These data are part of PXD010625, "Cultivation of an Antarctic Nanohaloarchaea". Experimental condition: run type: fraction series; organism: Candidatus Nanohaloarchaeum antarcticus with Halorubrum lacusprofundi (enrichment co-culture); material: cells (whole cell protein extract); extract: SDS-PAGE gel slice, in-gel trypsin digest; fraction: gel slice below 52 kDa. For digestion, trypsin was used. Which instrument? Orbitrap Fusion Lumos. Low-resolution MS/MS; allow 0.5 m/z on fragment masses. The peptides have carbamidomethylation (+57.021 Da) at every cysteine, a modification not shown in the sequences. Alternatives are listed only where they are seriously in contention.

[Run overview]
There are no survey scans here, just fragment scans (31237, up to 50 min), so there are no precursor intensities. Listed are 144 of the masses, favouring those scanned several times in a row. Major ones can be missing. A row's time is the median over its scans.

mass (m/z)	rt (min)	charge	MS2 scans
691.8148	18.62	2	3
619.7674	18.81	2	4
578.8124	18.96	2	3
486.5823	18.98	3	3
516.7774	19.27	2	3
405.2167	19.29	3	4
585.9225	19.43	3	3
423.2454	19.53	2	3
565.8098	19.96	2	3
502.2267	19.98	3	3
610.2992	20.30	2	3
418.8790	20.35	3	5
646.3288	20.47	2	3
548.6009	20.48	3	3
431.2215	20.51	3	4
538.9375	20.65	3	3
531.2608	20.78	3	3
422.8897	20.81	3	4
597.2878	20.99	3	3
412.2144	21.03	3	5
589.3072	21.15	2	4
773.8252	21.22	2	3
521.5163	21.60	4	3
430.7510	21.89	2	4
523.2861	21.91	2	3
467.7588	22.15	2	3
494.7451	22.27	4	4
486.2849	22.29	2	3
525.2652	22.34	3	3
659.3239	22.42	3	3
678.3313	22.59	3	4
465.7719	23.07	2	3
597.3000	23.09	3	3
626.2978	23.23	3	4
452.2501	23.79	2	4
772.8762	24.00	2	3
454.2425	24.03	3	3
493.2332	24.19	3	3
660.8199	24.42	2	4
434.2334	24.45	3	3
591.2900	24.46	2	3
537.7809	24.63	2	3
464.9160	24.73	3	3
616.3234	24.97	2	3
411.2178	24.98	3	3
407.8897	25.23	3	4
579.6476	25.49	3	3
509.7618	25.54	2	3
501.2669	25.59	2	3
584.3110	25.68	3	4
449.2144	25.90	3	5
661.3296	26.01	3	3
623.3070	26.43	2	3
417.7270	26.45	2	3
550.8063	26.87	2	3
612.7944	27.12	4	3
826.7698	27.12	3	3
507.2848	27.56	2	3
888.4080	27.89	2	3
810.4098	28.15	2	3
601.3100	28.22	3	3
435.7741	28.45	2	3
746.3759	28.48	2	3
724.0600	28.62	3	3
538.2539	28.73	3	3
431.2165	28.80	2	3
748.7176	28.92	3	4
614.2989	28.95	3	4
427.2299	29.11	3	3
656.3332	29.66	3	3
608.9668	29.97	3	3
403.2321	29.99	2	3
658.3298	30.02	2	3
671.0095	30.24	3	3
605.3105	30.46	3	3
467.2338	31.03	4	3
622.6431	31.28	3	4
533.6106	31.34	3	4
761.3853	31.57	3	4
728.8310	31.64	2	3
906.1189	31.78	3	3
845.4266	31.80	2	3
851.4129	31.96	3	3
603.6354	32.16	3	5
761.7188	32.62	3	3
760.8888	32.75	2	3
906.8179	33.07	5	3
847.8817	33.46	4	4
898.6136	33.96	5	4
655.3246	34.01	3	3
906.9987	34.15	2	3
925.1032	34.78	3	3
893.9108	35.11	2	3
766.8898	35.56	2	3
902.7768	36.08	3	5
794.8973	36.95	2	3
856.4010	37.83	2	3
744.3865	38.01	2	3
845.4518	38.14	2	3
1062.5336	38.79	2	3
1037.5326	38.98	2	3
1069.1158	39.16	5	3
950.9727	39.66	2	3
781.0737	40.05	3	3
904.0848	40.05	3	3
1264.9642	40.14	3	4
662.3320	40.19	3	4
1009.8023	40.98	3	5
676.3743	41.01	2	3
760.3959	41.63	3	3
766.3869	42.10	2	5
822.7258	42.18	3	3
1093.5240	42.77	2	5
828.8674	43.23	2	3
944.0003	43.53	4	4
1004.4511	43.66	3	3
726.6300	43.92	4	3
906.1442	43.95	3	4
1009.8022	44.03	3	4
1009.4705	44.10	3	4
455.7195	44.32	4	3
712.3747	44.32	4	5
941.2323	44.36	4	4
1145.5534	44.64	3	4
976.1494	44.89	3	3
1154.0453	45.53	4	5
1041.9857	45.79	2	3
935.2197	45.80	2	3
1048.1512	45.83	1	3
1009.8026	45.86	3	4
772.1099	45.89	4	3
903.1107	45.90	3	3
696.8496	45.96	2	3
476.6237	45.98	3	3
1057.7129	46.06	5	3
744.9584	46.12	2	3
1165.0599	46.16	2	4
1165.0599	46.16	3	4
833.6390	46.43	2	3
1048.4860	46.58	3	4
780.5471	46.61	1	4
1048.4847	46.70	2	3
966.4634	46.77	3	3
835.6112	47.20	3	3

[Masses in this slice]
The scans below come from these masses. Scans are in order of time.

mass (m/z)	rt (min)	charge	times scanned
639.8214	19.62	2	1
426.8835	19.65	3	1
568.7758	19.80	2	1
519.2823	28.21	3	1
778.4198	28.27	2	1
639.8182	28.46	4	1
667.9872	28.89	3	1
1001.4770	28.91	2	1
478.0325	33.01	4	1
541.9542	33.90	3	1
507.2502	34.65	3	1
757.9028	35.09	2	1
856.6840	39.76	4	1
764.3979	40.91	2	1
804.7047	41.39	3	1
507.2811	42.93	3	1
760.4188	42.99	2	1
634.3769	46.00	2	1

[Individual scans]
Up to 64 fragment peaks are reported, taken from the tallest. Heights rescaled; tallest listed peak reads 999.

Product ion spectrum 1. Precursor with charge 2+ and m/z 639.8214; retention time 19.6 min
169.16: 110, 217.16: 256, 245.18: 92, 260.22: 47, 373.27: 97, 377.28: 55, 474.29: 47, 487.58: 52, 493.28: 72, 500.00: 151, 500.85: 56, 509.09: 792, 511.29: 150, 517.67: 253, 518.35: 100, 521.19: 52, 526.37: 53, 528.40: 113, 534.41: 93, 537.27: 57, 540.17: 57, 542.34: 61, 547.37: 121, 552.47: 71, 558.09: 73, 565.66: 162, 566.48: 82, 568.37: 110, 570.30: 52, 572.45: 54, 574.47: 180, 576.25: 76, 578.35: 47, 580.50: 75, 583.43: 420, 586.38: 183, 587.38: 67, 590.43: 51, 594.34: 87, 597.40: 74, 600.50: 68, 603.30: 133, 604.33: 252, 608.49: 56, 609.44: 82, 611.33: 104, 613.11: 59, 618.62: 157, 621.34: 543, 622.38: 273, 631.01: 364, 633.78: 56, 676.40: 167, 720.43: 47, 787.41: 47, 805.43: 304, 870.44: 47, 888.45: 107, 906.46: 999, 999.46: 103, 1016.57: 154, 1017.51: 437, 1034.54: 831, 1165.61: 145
Marked peaks: 217.16: a2; 245.18: b2; 373.27: b3; 474.29: b4; 547.37: y5; 574.47: y10-H2O²⁺; 583.43: y10²⁺; 603.30: b5; 631.01: precursor-H2O²⁺; 676.40: y6; 787.41: y7-H2O; 805.43: y7; 888.45: y8-H2O; 906.46: y8; 1016.57: y9-H2O; 1017.51: y9-NH3; 1034.54: y9; 1165.61: y10
Best hit: LMQTEENTGKK
Match probability: 0.99

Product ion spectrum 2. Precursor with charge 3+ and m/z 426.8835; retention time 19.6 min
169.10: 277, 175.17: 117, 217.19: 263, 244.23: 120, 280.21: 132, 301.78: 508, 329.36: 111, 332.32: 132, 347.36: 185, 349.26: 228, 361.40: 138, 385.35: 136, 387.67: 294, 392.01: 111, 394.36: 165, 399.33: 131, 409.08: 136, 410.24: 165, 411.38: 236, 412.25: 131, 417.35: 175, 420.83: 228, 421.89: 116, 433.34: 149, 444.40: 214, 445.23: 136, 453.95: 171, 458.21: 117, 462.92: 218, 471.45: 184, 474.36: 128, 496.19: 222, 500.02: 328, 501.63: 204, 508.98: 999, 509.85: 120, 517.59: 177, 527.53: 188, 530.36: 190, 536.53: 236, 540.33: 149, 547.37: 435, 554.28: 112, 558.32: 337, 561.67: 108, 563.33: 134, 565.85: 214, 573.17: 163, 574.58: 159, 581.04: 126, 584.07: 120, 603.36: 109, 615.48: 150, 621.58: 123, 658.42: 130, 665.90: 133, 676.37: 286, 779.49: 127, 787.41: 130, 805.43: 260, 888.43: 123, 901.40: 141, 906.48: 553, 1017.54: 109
The same neutral mass as scan 1, in a different charge state and at about the same time. Recurring here: scan 1's b5, y5, y6, y7 and y8.
Marked peaks: 217.19: a2 or y4²⁺; 301.78: b5²⁺; 332.32: y3; 433.34: y4; 453.95: y8²⁺; 474.36: b8²⁺ or b4; 508.98: y9-H2O²⁺; 547.37: y5; 603.36: b5; 676.37: y6; 805.43: y7; 906.48: y8
Best hit: LMQTEENTGKK
Match probability: 0.99

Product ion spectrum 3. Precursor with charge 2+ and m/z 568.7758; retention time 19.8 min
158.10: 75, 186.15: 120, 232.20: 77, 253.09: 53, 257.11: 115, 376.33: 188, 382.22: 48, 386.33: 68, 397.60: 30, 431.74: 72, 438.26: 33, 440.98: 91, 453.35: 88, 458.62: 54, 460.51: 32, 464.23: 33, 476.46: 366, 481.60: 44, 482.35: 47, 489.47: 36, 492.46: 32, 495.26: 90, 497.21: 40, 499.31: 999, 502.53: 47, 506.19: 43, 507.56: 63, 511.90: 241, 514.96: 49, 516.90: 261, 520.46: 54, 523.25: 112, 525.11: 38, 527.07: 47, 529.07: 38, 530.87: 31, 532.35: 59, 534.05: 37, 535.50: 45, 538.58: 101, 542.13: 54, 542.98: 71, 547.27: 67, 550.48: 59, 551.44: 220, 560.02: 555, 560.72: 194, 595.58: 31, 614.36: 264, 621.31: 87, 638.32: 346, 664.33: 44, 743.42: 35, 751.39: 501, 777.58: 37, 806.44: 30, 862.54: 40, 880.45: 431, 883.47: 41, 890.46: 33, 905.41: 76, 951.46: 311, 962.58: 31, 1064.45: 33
Marked peaks: 186.15: b2; 232.20: y2; 257.11: b3; 376.33: y7²⁺; 386.33: b4; 440.98: y8²⁺; 453.35: b9²⁺; 476.46: y9²⁺; 482.35: y5-NH3; 495.26: a5; 499.31: y5; 506.19: b5-NH3; 511.90: y10²⁺; 523.25: b5; 560.02: precursor-H2O²⁺; 560.72: precursor-NH3²⁺; 614.36: y6; 621.31: b6-NH3; 638.32: b6; 751.39: y7; 806.44: b8; 880.45: y8; 905.41: b9; 951.46: y9; 962.58: b10
Best hit: NAAEHDPAVGR
Match probability: 0.99

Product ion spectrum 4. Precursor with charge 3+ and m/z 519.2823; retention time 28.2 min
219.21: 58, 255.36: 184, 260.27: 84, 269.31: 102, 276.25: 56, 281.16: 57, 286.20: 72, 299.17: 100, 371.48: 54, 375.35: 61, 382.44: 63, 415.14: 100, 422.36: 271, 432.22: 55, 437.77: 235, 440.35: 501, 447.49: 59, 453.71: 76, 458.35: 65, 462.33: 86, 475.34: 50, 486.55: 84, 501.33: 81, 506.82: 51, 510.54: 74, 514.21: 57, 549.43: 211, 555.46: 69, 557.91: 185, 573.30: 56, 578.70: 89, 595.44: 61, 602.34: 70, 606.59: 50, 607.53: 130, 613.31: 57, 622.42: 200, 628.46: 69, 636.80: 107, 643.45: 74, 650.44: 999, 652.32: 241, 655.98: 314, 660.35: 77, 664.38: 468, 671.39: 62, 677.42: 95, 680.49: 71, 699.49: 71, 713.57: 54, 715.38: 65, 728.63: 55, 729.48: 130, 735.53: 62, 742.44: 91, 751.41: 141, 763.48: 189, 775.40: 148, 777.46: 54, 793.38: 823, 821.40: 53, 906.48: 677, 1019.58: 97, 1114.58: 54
Marked peaks: 269.31: b5²⁺; 276.25: y2; 375.35: y3; 382.44: b7²⁺; 422.36: b4-H2O; 437.77: b8-H2O²⁺; 440.35: b4; 453.71: y8²⁺; 462.33: y4; 501.33: y9-H2O²⁺; 510.54: y9²⁺; 549.43: y5; 602.34: y11²⁺; 622.42: a6; 650.44: b6; 664.38: y6; 763.48: b7; 775.40: y7-H2O; 793.38: y7; 906.48: y8; 1019.58: y9
Best hit: RVPSPLLEDSSVEK
Match probability: 0.99

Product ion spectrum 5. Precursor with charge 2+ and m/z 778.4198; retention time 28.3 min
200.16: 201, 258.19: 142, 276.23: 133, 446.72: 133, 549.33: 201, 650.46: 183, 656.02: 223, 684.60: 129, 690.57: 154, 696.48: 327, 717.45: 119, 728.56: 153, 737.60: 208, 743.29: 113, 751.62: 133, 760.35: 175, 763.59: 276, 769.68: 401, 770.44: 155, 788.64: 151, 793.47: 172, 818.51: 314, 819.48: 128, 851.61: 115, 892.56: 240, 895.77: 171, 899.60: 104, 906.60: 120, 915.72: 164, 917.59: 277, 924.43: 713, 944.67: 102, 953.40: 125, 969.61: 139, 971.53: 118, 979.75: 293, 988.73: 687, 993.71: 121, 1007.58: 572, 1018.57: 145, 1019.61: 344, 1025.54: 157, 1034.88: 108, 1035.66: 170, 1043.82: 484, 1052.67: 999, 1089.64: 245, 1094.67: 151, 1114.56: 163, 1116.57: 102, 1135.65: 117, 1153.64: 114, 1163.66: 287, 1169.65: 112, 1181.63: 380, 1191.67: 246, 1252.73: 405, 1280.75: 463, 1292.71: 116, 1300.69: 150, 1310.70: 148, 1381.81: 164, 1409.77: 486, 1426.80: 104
Same neutral mass as scan 4, at another charge and at about the same time. Recurring here: scan 4's b6, b7, y2, y5, y7, y8 and y9.
Marked peaks: 258.19: y2-H2O; 276.23: y2; 549.33: y5; 650.46: b6; 763.59: b7; 769.68: precursor-H2O²⁺; 793.47: y7; 892.56: b8; 906.60: y8; 1007.58: b9; 1019.61: y9; 1094.67: b10; 1116.57: y10; 1153.64: a11; 1163.66: b11-H2O; 1181.63: b11; 1280.75: b12; 1300.69: y12; 1381.81: a13 or y13-H2O; 1409.77: b13
Best hit: RVPSPLLEDSSVEK
Match probability: 0.99

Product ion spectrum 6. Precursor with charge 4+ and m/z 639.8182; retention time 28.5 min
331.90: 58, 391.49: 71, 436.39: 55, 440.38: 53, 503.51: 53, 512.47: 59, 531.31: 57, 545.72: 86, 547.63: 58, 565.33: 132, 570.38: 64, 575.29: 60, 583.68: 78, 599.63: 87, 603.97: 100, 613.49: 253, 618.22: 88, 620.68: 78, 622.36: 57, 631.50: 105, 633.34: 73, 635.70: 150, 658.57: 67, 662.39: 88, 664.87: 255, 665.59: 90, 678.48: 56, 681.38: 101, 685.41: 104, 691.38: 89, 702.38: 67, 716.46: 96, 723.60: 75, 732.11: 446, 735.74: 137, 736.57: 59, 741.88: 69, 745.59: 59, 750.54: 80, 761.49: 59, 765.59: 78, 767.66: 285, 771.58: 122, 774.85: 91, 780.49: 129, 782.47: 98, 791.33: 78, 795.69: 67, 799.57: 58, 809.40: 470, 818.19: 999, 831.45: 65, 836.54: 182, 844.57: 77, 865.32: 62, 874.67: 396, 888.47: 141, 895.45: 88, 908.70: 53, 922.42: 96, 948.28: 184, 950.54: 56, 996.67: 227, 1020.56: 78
Marked peaks: 436.39: b4; 545.72: y15³⁺; 565.33: b5; 635.70: precursor-H2O⁴⁺; 662.39: b6; 665.59: b12-H2O²⁺; 716.46: y6; 732.11: y13²⁺; 767.66: y14²⁺; 809.40: b7; 818.19: y15²⁺; 831.45: y7; 874.67: y16²⁺; 888.47: y8; 922.42: b8; 948.28: y17²⁺; 996.67: y18²⁺
Best hit: SGKYEPFITAPRPSHGDFTYSAK
Match probability: 0.99

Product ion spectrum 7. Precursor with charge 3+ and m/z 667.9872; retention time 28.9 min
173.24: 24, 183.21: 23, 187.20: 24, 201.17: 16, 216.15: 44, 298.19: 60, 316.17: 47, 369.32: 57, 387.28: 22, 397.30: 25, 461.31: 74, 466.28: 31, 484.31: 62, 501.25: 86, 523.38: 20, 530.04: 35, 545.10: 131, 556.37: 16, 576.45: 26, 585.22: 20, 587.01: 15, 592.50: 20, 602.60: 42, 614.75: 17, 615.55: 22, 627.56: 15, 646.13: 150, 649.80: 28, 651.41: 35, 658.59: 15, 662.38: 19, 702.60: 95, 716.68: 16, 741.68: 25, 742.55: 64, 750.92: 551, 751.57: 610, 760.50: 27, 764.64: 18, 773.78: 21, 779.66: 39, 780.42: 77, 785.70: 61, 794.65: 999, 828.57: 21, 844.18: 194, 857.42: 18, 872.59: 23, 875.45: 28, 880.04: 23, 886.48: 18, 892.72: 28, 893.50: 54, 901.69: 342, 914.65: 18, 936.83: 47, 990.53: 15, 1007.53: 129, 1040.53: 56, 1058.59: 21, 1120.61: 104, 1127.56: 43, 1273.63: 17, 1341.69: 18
Marked peaks: 173.24: a2; 183.21: b2-H2O; 201.17: b2; 298.19: b3-H2O; 316.17: b3; 387.28: a4; 397.30: b4-H2O; 461.31: y5; 484.31: b5-H2O; 501.25: y15³⁺; 545.10: y11²⁺; 576.45: y6; 602.60: y12²⁺; 646.13: y13²⁺; 702.60: y14²⁺; 750.92: y15²⁺; 760.50: y8; 794.65: y16²⁺; 844.18: y17²⁺; 875.45: y9; 901.69: y18²⁺; 1127.56: b11
Best hit: EADVSPLSDGRDLADASGAR
Match probability: 0.99

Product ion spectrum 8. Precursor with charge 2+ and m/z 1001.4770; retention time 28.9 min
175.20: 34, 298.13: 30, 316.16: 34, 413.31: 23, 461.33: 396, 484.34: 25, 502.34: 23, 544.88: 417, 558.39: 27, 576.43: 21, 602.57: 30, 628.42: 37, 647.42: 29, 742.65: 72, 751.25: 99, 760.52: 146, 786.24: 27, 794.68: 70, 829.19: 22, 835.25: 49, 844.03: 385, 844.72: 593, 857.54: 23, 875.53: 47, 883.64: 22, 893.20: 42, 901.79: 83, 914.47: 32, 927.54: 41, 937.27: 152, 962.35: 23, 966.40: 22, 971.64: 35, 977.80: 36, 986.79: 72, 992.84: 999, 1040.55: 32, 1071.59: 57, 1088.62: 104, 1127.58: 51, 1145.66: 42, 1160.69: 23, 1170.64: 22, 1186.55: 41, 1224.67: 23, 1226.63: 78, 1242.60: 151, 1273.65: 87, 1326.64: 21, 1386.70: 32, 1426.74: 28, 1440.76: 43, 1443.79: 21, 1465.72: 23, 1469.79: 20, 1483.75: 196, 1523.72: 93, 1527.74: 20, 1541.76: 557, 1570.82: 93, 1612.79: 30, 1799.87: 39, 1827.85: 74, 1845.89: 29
The same neutral mass as scan 7, in a different charge state and at about the same time. Shared peaks include scan 7's y8, y9, y11²⁺, y12²⁺, y15²⁺, y16²⁺, y17²⁺ and y18²⁺.
Marked peaks: 175.20: y1; 298.13: b3-H2O; 316.16: b3; 461.33: y5; 484.34: b5-H2O; 502.34: b5; 544.88: y11²⁺; 558.39: y6-H2O; 576.43: y6; 602.57: y12²⁺; 647.42: y7; 751.25: y15²⁺; 760.52: y8; 794.68: y16²⁺; 844.03: y17²⁺; 857.54: y9-H2O; 875.53: y9; 901.79: y18²⁺; 914.47: b9; 937.27: y19²⁺; 971.64: b10; 992.84: precursor-H2O²⁺; 1071.59: y11-NH3; 1088.62: y11; 1127.58: b11; 1186.55: y12-NH3; 1224.67: b12-H2O; 1242.60: b12; 1273.65: y13-NH3; 1386.70: y14-NH3; 1426.74: b14; 1483.75: y15-NH3; 1523.72: b15-H2O; 1541.76: b15; 1570.82: y16-NH3; 1612.79: b16; 1799.87: a19; 1827.85: b19
Best hit: EADVSPLSDGRDLADASGAR
Match probability: 0.99

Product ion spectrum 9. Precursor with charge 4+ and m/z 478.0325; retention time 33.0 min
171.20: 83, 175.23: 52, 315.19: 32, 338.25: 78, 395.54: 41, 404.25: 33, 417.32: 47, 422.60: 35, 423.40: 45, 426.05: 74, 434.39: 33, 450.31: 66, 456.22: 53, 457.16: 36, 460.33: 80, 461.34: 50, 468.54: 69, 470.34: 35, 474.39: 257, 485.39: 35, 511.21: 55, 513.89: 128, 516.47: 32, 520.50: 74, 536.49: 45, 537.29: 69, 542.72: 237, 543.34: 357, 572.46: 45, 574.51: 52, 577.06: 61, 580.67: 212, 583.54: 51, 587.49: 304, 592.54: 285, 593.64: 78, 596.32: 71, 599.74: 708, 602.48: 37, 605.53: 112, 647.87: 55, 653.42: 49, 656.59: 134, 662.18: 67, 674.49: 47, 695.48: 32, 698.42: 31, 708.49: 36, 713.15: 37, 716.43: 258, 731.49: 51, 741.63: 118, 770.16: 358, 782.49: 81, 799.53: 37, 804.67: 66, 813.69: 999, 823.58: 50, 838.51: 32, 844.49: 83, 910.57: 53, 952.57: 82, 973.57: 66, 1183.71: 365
Marked peaks: 171.20: b2; 175.23: y1; 417.32: y3; 474.39: y4; 485.39: b6; 513.89: y14³⁺; 542.72: y15³⁺; 580.67: y16³⁺; 587.49: y5; 592.54: y10²⁺; 599.74: y17³⁺; 656.59: y11²⁺; 662.18: b13²⁺; 708.49: b8-H2O; 713.15: y12²⁺; 716.43: y6; 741.63: y13²⁺; 770.16: y14²⁺; 813.69: y15²⁺; 823.58: b9; 844.49: y7; 973.57: y8; 1183.71: y10
Best hit: IGLSGGLKPIEKEIGIER
Match probability: 0.99

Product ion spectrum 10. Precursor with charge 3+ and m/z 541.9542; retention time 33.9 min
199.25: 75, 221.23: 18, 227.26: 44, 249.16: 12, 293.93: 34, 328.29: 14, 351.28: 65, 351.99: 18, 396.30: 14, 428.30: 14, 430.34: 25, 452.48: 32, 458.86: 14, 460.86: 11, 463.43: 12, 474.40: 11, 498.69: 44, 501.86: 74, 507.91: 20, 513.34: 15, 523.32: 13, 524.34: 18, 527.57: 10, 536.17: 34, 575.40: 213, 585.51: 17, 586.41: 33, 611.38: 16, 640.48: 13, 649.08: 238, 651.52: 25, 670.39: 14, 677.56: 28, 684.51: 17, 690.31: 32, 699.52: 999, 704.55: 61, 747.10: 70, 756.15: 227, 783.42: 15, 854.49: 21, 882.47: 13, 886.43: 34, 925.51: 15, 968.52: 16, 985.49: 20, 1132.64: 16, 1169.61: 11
Marked peaks: 199.25: a2; 227.26: b2; 293.93: y5²⁺; 351.28: y6²⁺; 430.34: y4; 452.48: y8²⁺; 501.86: y9²⁺; 536.17: precursor-H2O³⁺; 575.40: y10²⁺; 586.41: y5; 649.08: y11²⁺; 699.52: y12²⁺; 747.10: y13-H2O²⁺; 756.15: y13²⁺; 886.43: y8-NH3; 985.49: y9-NH3
Best hit: ILTFFVSDDRPSAR
Match probability: 0.99

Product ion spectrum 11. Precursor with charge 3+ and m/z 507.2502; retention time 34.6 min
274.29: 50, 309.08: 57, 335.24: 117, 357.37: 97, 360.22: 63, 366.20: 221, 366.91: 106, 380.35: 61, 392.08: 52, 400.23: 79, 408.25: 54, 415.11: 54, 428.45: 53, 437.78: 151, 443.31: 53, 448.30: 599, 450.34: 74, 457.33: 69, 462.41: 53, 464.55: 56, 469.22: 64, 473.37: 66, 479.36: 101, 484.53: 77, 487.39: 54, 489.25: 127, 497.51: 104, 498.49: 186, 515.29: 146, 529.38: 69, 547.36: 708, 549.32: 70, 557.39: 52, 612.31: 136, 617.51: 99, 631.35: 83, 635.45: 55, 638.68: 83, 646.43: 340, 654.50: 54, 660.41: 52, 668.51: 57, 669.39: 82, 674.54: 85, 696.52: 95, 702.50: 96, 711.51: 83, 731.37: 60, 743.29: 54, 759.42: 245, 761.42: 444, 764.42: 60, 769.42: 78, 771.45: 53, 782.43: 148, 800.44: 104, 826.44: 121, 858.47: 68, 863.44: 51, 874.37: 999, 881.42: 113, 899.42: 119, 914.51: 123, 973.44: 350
Marked peaks: 274.29: y4²⁺; 335.24: y2; 380.35: b7²⁺; 400.23: b4; 437.78: b8²⁺; 448.30: y3; 515.29: b5; 529.38: y4-H2O; 547.36: y4; 612.31: b6; 646.43: y5; 674.54: y11²⁺; 759.42: b7; 761.42: y6; 874.37: b8; 973.44: b9
Best hit: DGARDPFDVVLCR
Match probability: 0.99

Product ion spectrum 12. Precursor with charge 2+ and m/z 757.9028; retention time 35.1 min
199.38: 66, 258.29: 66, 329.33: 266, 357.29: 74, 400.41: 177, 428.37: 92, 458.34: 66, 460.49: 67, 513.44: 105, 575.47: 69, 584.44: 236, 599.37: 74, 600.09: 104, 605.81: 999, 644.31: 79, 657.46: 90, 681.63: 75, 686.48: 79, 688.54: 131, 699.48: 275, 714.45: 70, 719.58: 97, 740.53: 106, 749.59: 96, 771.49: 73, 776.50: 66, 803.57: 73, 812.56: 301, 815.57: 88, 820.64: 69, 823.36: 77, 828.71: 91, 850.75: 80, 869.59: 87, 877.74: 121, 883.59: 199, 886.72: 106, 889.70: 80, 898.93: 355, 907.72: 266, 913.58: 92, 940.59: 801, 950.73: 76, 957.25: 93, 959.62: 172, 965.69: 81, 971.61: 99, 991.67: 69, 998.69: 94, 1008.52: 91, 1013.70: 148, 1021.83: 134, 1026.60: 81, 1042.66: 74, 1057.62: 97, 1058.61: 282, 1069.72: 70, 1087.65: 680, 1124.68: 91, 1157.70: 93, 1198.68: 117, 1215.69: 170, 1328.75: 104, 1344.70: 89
Marked peaks: 329.33: y3; 400.41: y4; 428.37: b4; 513.44: y5; 575.47: b5; 584.44: y6; 599.37: y12-H2O²⁺; 686.48: b7-NH3; 699.48: y7; 812.56: y8; 883.59: y9; 913.58: b9-H2O; 940.59: y10; 1069.72: y11-H2O; 1087.65: y11; 1198.68: y12-NH3; 1215.69: y12; 1344.70: y13
Best hit: VAEQFGALDALAPGR
Match probability: 0.99

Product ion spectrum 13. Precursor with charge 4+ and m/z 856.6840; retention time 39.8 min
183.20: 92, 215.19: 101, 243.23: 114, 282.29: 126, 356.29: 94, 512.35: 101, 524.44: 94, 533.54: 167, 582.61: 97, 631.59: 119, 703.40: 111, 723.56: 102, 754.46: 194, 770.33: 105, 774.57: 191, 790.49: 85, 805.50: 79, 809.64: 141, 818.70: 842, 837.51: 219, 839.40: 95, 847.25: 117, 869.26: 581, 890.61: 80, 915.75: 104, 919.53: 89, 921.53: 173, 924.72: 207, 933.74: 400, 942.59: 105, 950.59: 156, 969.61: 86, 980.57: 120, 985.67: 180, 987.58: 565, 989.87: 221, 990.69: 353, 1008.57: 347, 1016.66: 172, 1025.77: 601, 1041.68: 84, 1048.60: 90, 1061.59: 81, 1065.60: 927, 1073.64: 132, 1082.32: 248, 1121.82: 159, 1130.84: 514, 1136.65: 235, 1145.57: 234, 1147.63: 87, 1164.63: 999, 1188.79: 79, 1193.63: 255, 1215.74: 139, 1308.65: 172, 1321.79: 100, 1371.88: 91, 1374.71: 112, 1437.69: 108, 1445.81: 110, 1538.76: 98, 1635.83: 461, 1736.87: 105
Marked peaks: 243.23: b2-H2O; 512.35: b4; 533.54: b9²⁺; 631.59: b11²⁺; 703.40: y5; 723.56: b13²⁺; 754.46: y20³⁺; 774.57: y6; 818.70: y14²⁺; 837.51: b7; 869.26: y15²⁺; 921.53: y7; 924.72: y16-H2O²⁺; 933.74: y16²⁺; 950.59: b8; 989.87: y17²⁺; 1008.57: y8; 1016.66: y18-H2O²⁺; 1025.77: y18²⁺; 1048.60: b9-NH3; 1065.60: b9; 1082.32: y19²⁺; 1121.82: y20-H2O²⁺; 1130.84: y20²⁺; 1136.65: y9; 1147.63: b10-NH3; 1164.63: b10; 1193.63: y10; 1308.65: y11; 1374.71: b12; 1437.69: y12; 1445.81: b13; 1538.76: y13; 1635.83: y14; 1736.87: y15
Best hit: FLNHPDLIDVPLALETPTEDGKSFAWNIDR
Match probability: 0.99

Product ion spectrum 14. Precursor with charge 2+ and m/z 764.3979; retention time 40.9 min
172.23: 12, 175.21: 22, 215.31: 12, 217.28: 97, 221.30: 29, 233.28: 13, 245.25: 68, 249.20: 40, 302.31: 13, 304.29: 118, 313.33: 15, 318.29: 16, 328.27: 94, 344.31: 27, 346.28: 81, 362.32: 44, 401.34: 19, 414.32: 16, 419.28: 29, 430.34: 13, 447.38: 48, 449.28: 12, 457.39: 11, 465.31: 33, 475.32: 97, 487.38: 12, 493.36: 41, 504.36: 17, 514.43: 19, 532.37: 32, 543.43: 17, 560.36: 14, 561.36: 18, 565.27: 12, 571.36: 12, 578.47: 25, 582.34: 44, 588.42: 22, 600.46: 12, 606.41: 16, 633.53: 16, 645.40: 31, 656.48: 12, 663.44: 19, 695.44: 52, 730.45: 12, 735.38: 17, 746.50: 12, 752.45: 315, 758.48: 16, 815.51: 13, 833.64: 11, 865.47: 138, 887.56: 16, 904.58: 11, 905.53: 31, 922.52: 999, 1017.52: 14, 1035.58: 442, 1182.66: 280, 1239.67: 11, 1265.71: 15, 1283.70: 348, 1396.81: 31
Marked peaks: 175.21: y1; 217.28: a2; 245.25: b2; 304.29: y2; 328.27: b3-H2O; 346.28: b3; 419.28: y3; 465.31: a4; 475.32: b4-H2O; 493.36: b4; 578.47: a5; 582.34: y4; 588.42: b5-H2O; 645.40: b6-H2O; 663.44: b6; 695.44: y5; 752.45: y6; 865.47: y7; 905.53: y8-NH3; 922.52: y8; 1035.58: y9; 1182.66: y10; 1283.70: y11; 1396.81: y12
Best hit: MLTFIGLGLYDER
Match probability: 0.99

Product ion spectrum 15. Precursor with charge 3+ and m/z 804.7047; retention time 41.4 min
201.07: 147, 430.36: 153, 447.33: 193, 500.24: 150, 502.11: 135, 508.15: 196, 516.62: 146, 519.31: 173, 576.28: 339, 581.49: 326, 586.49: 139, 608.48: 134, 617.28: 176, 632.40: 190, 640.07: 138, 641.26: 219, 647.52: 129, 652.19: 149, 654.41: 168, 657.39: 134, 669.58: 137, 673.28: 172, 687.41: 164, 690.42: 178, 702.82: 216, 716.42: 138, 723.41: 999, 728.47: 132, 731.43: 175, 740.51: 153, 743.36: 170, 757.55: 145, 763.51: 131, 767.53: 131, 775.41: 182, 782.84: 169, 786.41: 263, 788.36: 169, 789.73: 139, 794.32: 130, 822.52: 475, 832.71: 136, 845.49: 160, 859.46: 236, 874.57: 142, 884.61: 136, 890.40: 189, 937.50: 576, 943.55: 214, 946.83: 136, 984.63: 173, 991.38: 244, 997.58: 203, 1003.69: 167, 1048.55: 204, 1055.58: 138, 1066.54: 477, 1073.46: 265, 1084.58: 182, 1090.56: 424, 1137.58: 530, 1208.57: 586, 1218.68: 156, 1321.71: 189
Marked peaks: 447.33: y4; 576.28: y5; 617.28: b6-NH3; 723.41: y6; 786.41: b15-H2O²⁺; 822.52: y7; 937.50: y8; 946.83: y17²⁺; 991.38: b9; 1048.55: y9-H2O; 1066.54: y9; 1073.46: b10-NH3; 1090.56: b10; 1137.58: y10; 1208.57: y11; 1321.71: y12
Best hit: GEFEGNLEDVIAAEDVFENASR with an M+1 precursor
Match probability: 0.99

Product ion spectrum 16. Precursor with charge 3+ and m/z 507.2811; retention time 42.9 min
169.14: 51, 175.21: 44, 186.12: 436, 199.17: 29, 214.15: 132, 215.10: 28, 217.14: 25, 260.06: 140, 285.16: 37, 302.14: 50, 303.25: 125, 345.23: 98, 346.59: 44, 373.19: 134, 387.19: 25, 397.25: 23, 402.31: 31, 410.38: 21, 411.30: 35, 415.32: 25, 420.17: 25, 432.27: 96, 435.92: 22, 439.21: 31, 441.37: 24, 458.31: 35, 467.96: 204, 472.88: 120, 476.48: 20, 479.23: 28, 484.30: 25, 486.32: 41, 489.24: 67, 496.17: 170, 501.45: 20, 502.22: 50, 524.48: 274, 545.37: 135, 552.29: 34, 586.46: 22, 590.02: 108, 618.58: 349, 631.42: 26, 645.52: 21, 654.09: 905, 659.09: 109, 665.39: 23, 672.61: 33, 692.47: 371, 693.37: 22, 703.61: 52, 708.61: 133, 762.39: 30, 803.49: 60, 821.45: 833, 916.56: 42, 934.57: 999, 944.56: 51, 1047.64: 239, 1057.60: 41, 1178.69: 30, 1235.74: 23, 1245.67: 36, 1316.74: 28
Marked peaks: 175.21: y1; 186.12: a2; 214.15: b2; 285.16: b3; 303.25: y2; 402.31: y6-H2O²⁺; 411.30: y6²⁺; 432.27: y3; 467.96: y7²⁺; 479.23: b9-H2O²⁺; 524.48: y8²⁺; 545.37: y4; 586.46: b6; 590.02: y9²⁺; 618.58: y10²⁺; 654.09: y11²⁺; 692.47: y5; 693.37: y5 iso1; 703.61: y12²⁺; 803.49: y6-H2O; 821.45: y6; 916.56: y7-H2O; 934.57: y7; 1047.64: y8; 1178.69: y9; 1235.74: y10
Best hit: NVAGMIIEFIEKR
Match probability: 0.99

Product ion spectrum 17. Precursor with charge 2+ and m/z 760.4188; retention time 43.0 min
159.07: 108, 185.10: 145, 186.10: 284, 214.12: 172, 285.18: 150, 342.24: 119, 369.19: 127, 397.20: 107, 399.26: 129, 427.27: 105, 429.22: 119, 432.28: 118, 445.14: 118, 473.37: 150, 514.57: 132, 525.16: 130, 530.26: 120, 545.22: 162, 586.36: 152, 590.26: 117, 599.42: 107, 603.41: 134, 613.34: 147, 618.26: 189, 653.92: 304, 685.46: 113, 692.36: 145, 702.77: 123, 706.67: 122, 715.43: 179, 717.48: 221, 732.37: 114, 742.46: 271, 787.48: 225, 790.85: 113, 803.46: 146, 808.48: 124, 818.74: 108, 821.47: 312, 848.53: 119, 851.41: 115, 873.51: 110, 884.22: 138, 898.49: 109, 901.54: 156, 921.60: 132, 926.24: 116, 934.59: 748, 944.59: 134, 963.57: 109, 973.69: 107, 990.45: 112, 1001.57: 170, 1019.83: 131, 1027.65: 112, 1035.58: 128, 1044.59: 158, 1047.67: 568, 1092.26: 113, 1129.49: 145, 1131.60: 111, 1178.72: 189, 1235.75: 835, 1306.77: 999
The same neutral mass as scan 16, at another charge and at about the same time. Recurring here: scan 16's y3, y5, y6, y7, y8, y9, y10 and y11²⁺.
Marked peaks: 186.10: a2; 214.12: b2; 285.18: b3; 342.24: b4; 432.28: y3; 473.37: b5; 586.36: b6; 653.92: y11²⁺; 692.36: y5; 803.46: y6-H2O; 821.47: y6; 934.59: y7; 1047.67: y8; 1178.72: y9; 1235.75: y10; 1306.77: y11
Best hit: NVAGMIIEFIEKR
Match probability: 0.99

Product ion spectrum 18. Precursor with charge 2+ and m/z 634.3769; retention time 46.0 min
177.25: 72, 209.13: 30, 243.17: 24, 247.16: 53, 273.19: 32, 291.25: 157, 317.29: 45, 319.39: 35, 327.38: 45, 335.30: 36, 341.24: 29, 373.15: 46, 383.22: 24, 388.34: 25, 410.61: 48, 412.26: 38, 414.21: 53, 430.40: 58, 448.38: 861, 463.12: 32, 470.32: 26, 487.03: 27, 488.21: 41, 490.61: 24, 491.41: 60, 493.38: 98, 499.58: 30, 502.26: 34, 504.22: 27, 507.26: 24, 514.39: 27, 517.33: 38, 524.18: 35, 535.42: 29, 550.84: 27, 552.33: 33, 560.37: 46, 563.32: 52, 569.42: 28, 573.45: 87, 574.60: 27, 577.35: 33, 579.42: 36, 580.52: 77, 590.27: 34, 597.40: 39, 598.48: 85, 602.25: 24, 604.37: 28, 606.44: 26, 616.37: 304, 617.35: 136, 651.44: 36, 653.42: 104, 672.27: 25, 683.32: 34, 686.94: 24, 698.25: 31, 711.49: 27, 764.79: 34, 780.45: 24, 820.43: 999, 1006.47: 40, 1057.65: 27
Marked peaks: no assignments
Best hit: no reliable match

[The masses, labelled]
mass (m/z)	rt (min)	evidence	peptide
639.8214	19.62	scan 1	LMQTEENTGKK
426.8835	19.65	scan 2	LMQTEENTGKK
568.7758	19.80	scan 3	NAAEHDPAVGR
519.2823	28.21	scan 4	RVPSPLLEDSSVEK
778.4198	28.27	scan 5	RVPSPLLEDSSVEK
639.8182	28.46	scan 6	SGKYEPFITAPRPSHGDFTYSAK
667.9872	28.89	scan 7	EADVSPLSDGRDLADASGAR
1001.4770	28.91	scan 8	EADVSPLSDGRDLADASGAR
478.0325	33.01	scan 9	IGLSGGLKPIEKEIGIER
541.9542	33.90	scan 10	ILTFFVSDDRPSAR
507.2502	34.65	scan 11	DGARDPFDVVLCR
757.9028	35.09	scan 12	VAEQFGALDALAPGR
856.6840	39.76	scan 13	FLNHPDLIDVPLALETPTEDGKSFAWNIDR
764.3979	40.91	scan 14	MLTFIGLGLYDER
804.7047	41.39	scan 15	GEFEGNLEDVIAAEDVFENASR with an M+1 precursor
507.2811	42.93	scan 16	NVAGMIIEFIEKR
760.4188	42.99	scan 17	NVAGMIIEFIEKR
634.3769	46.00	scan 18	unlabelled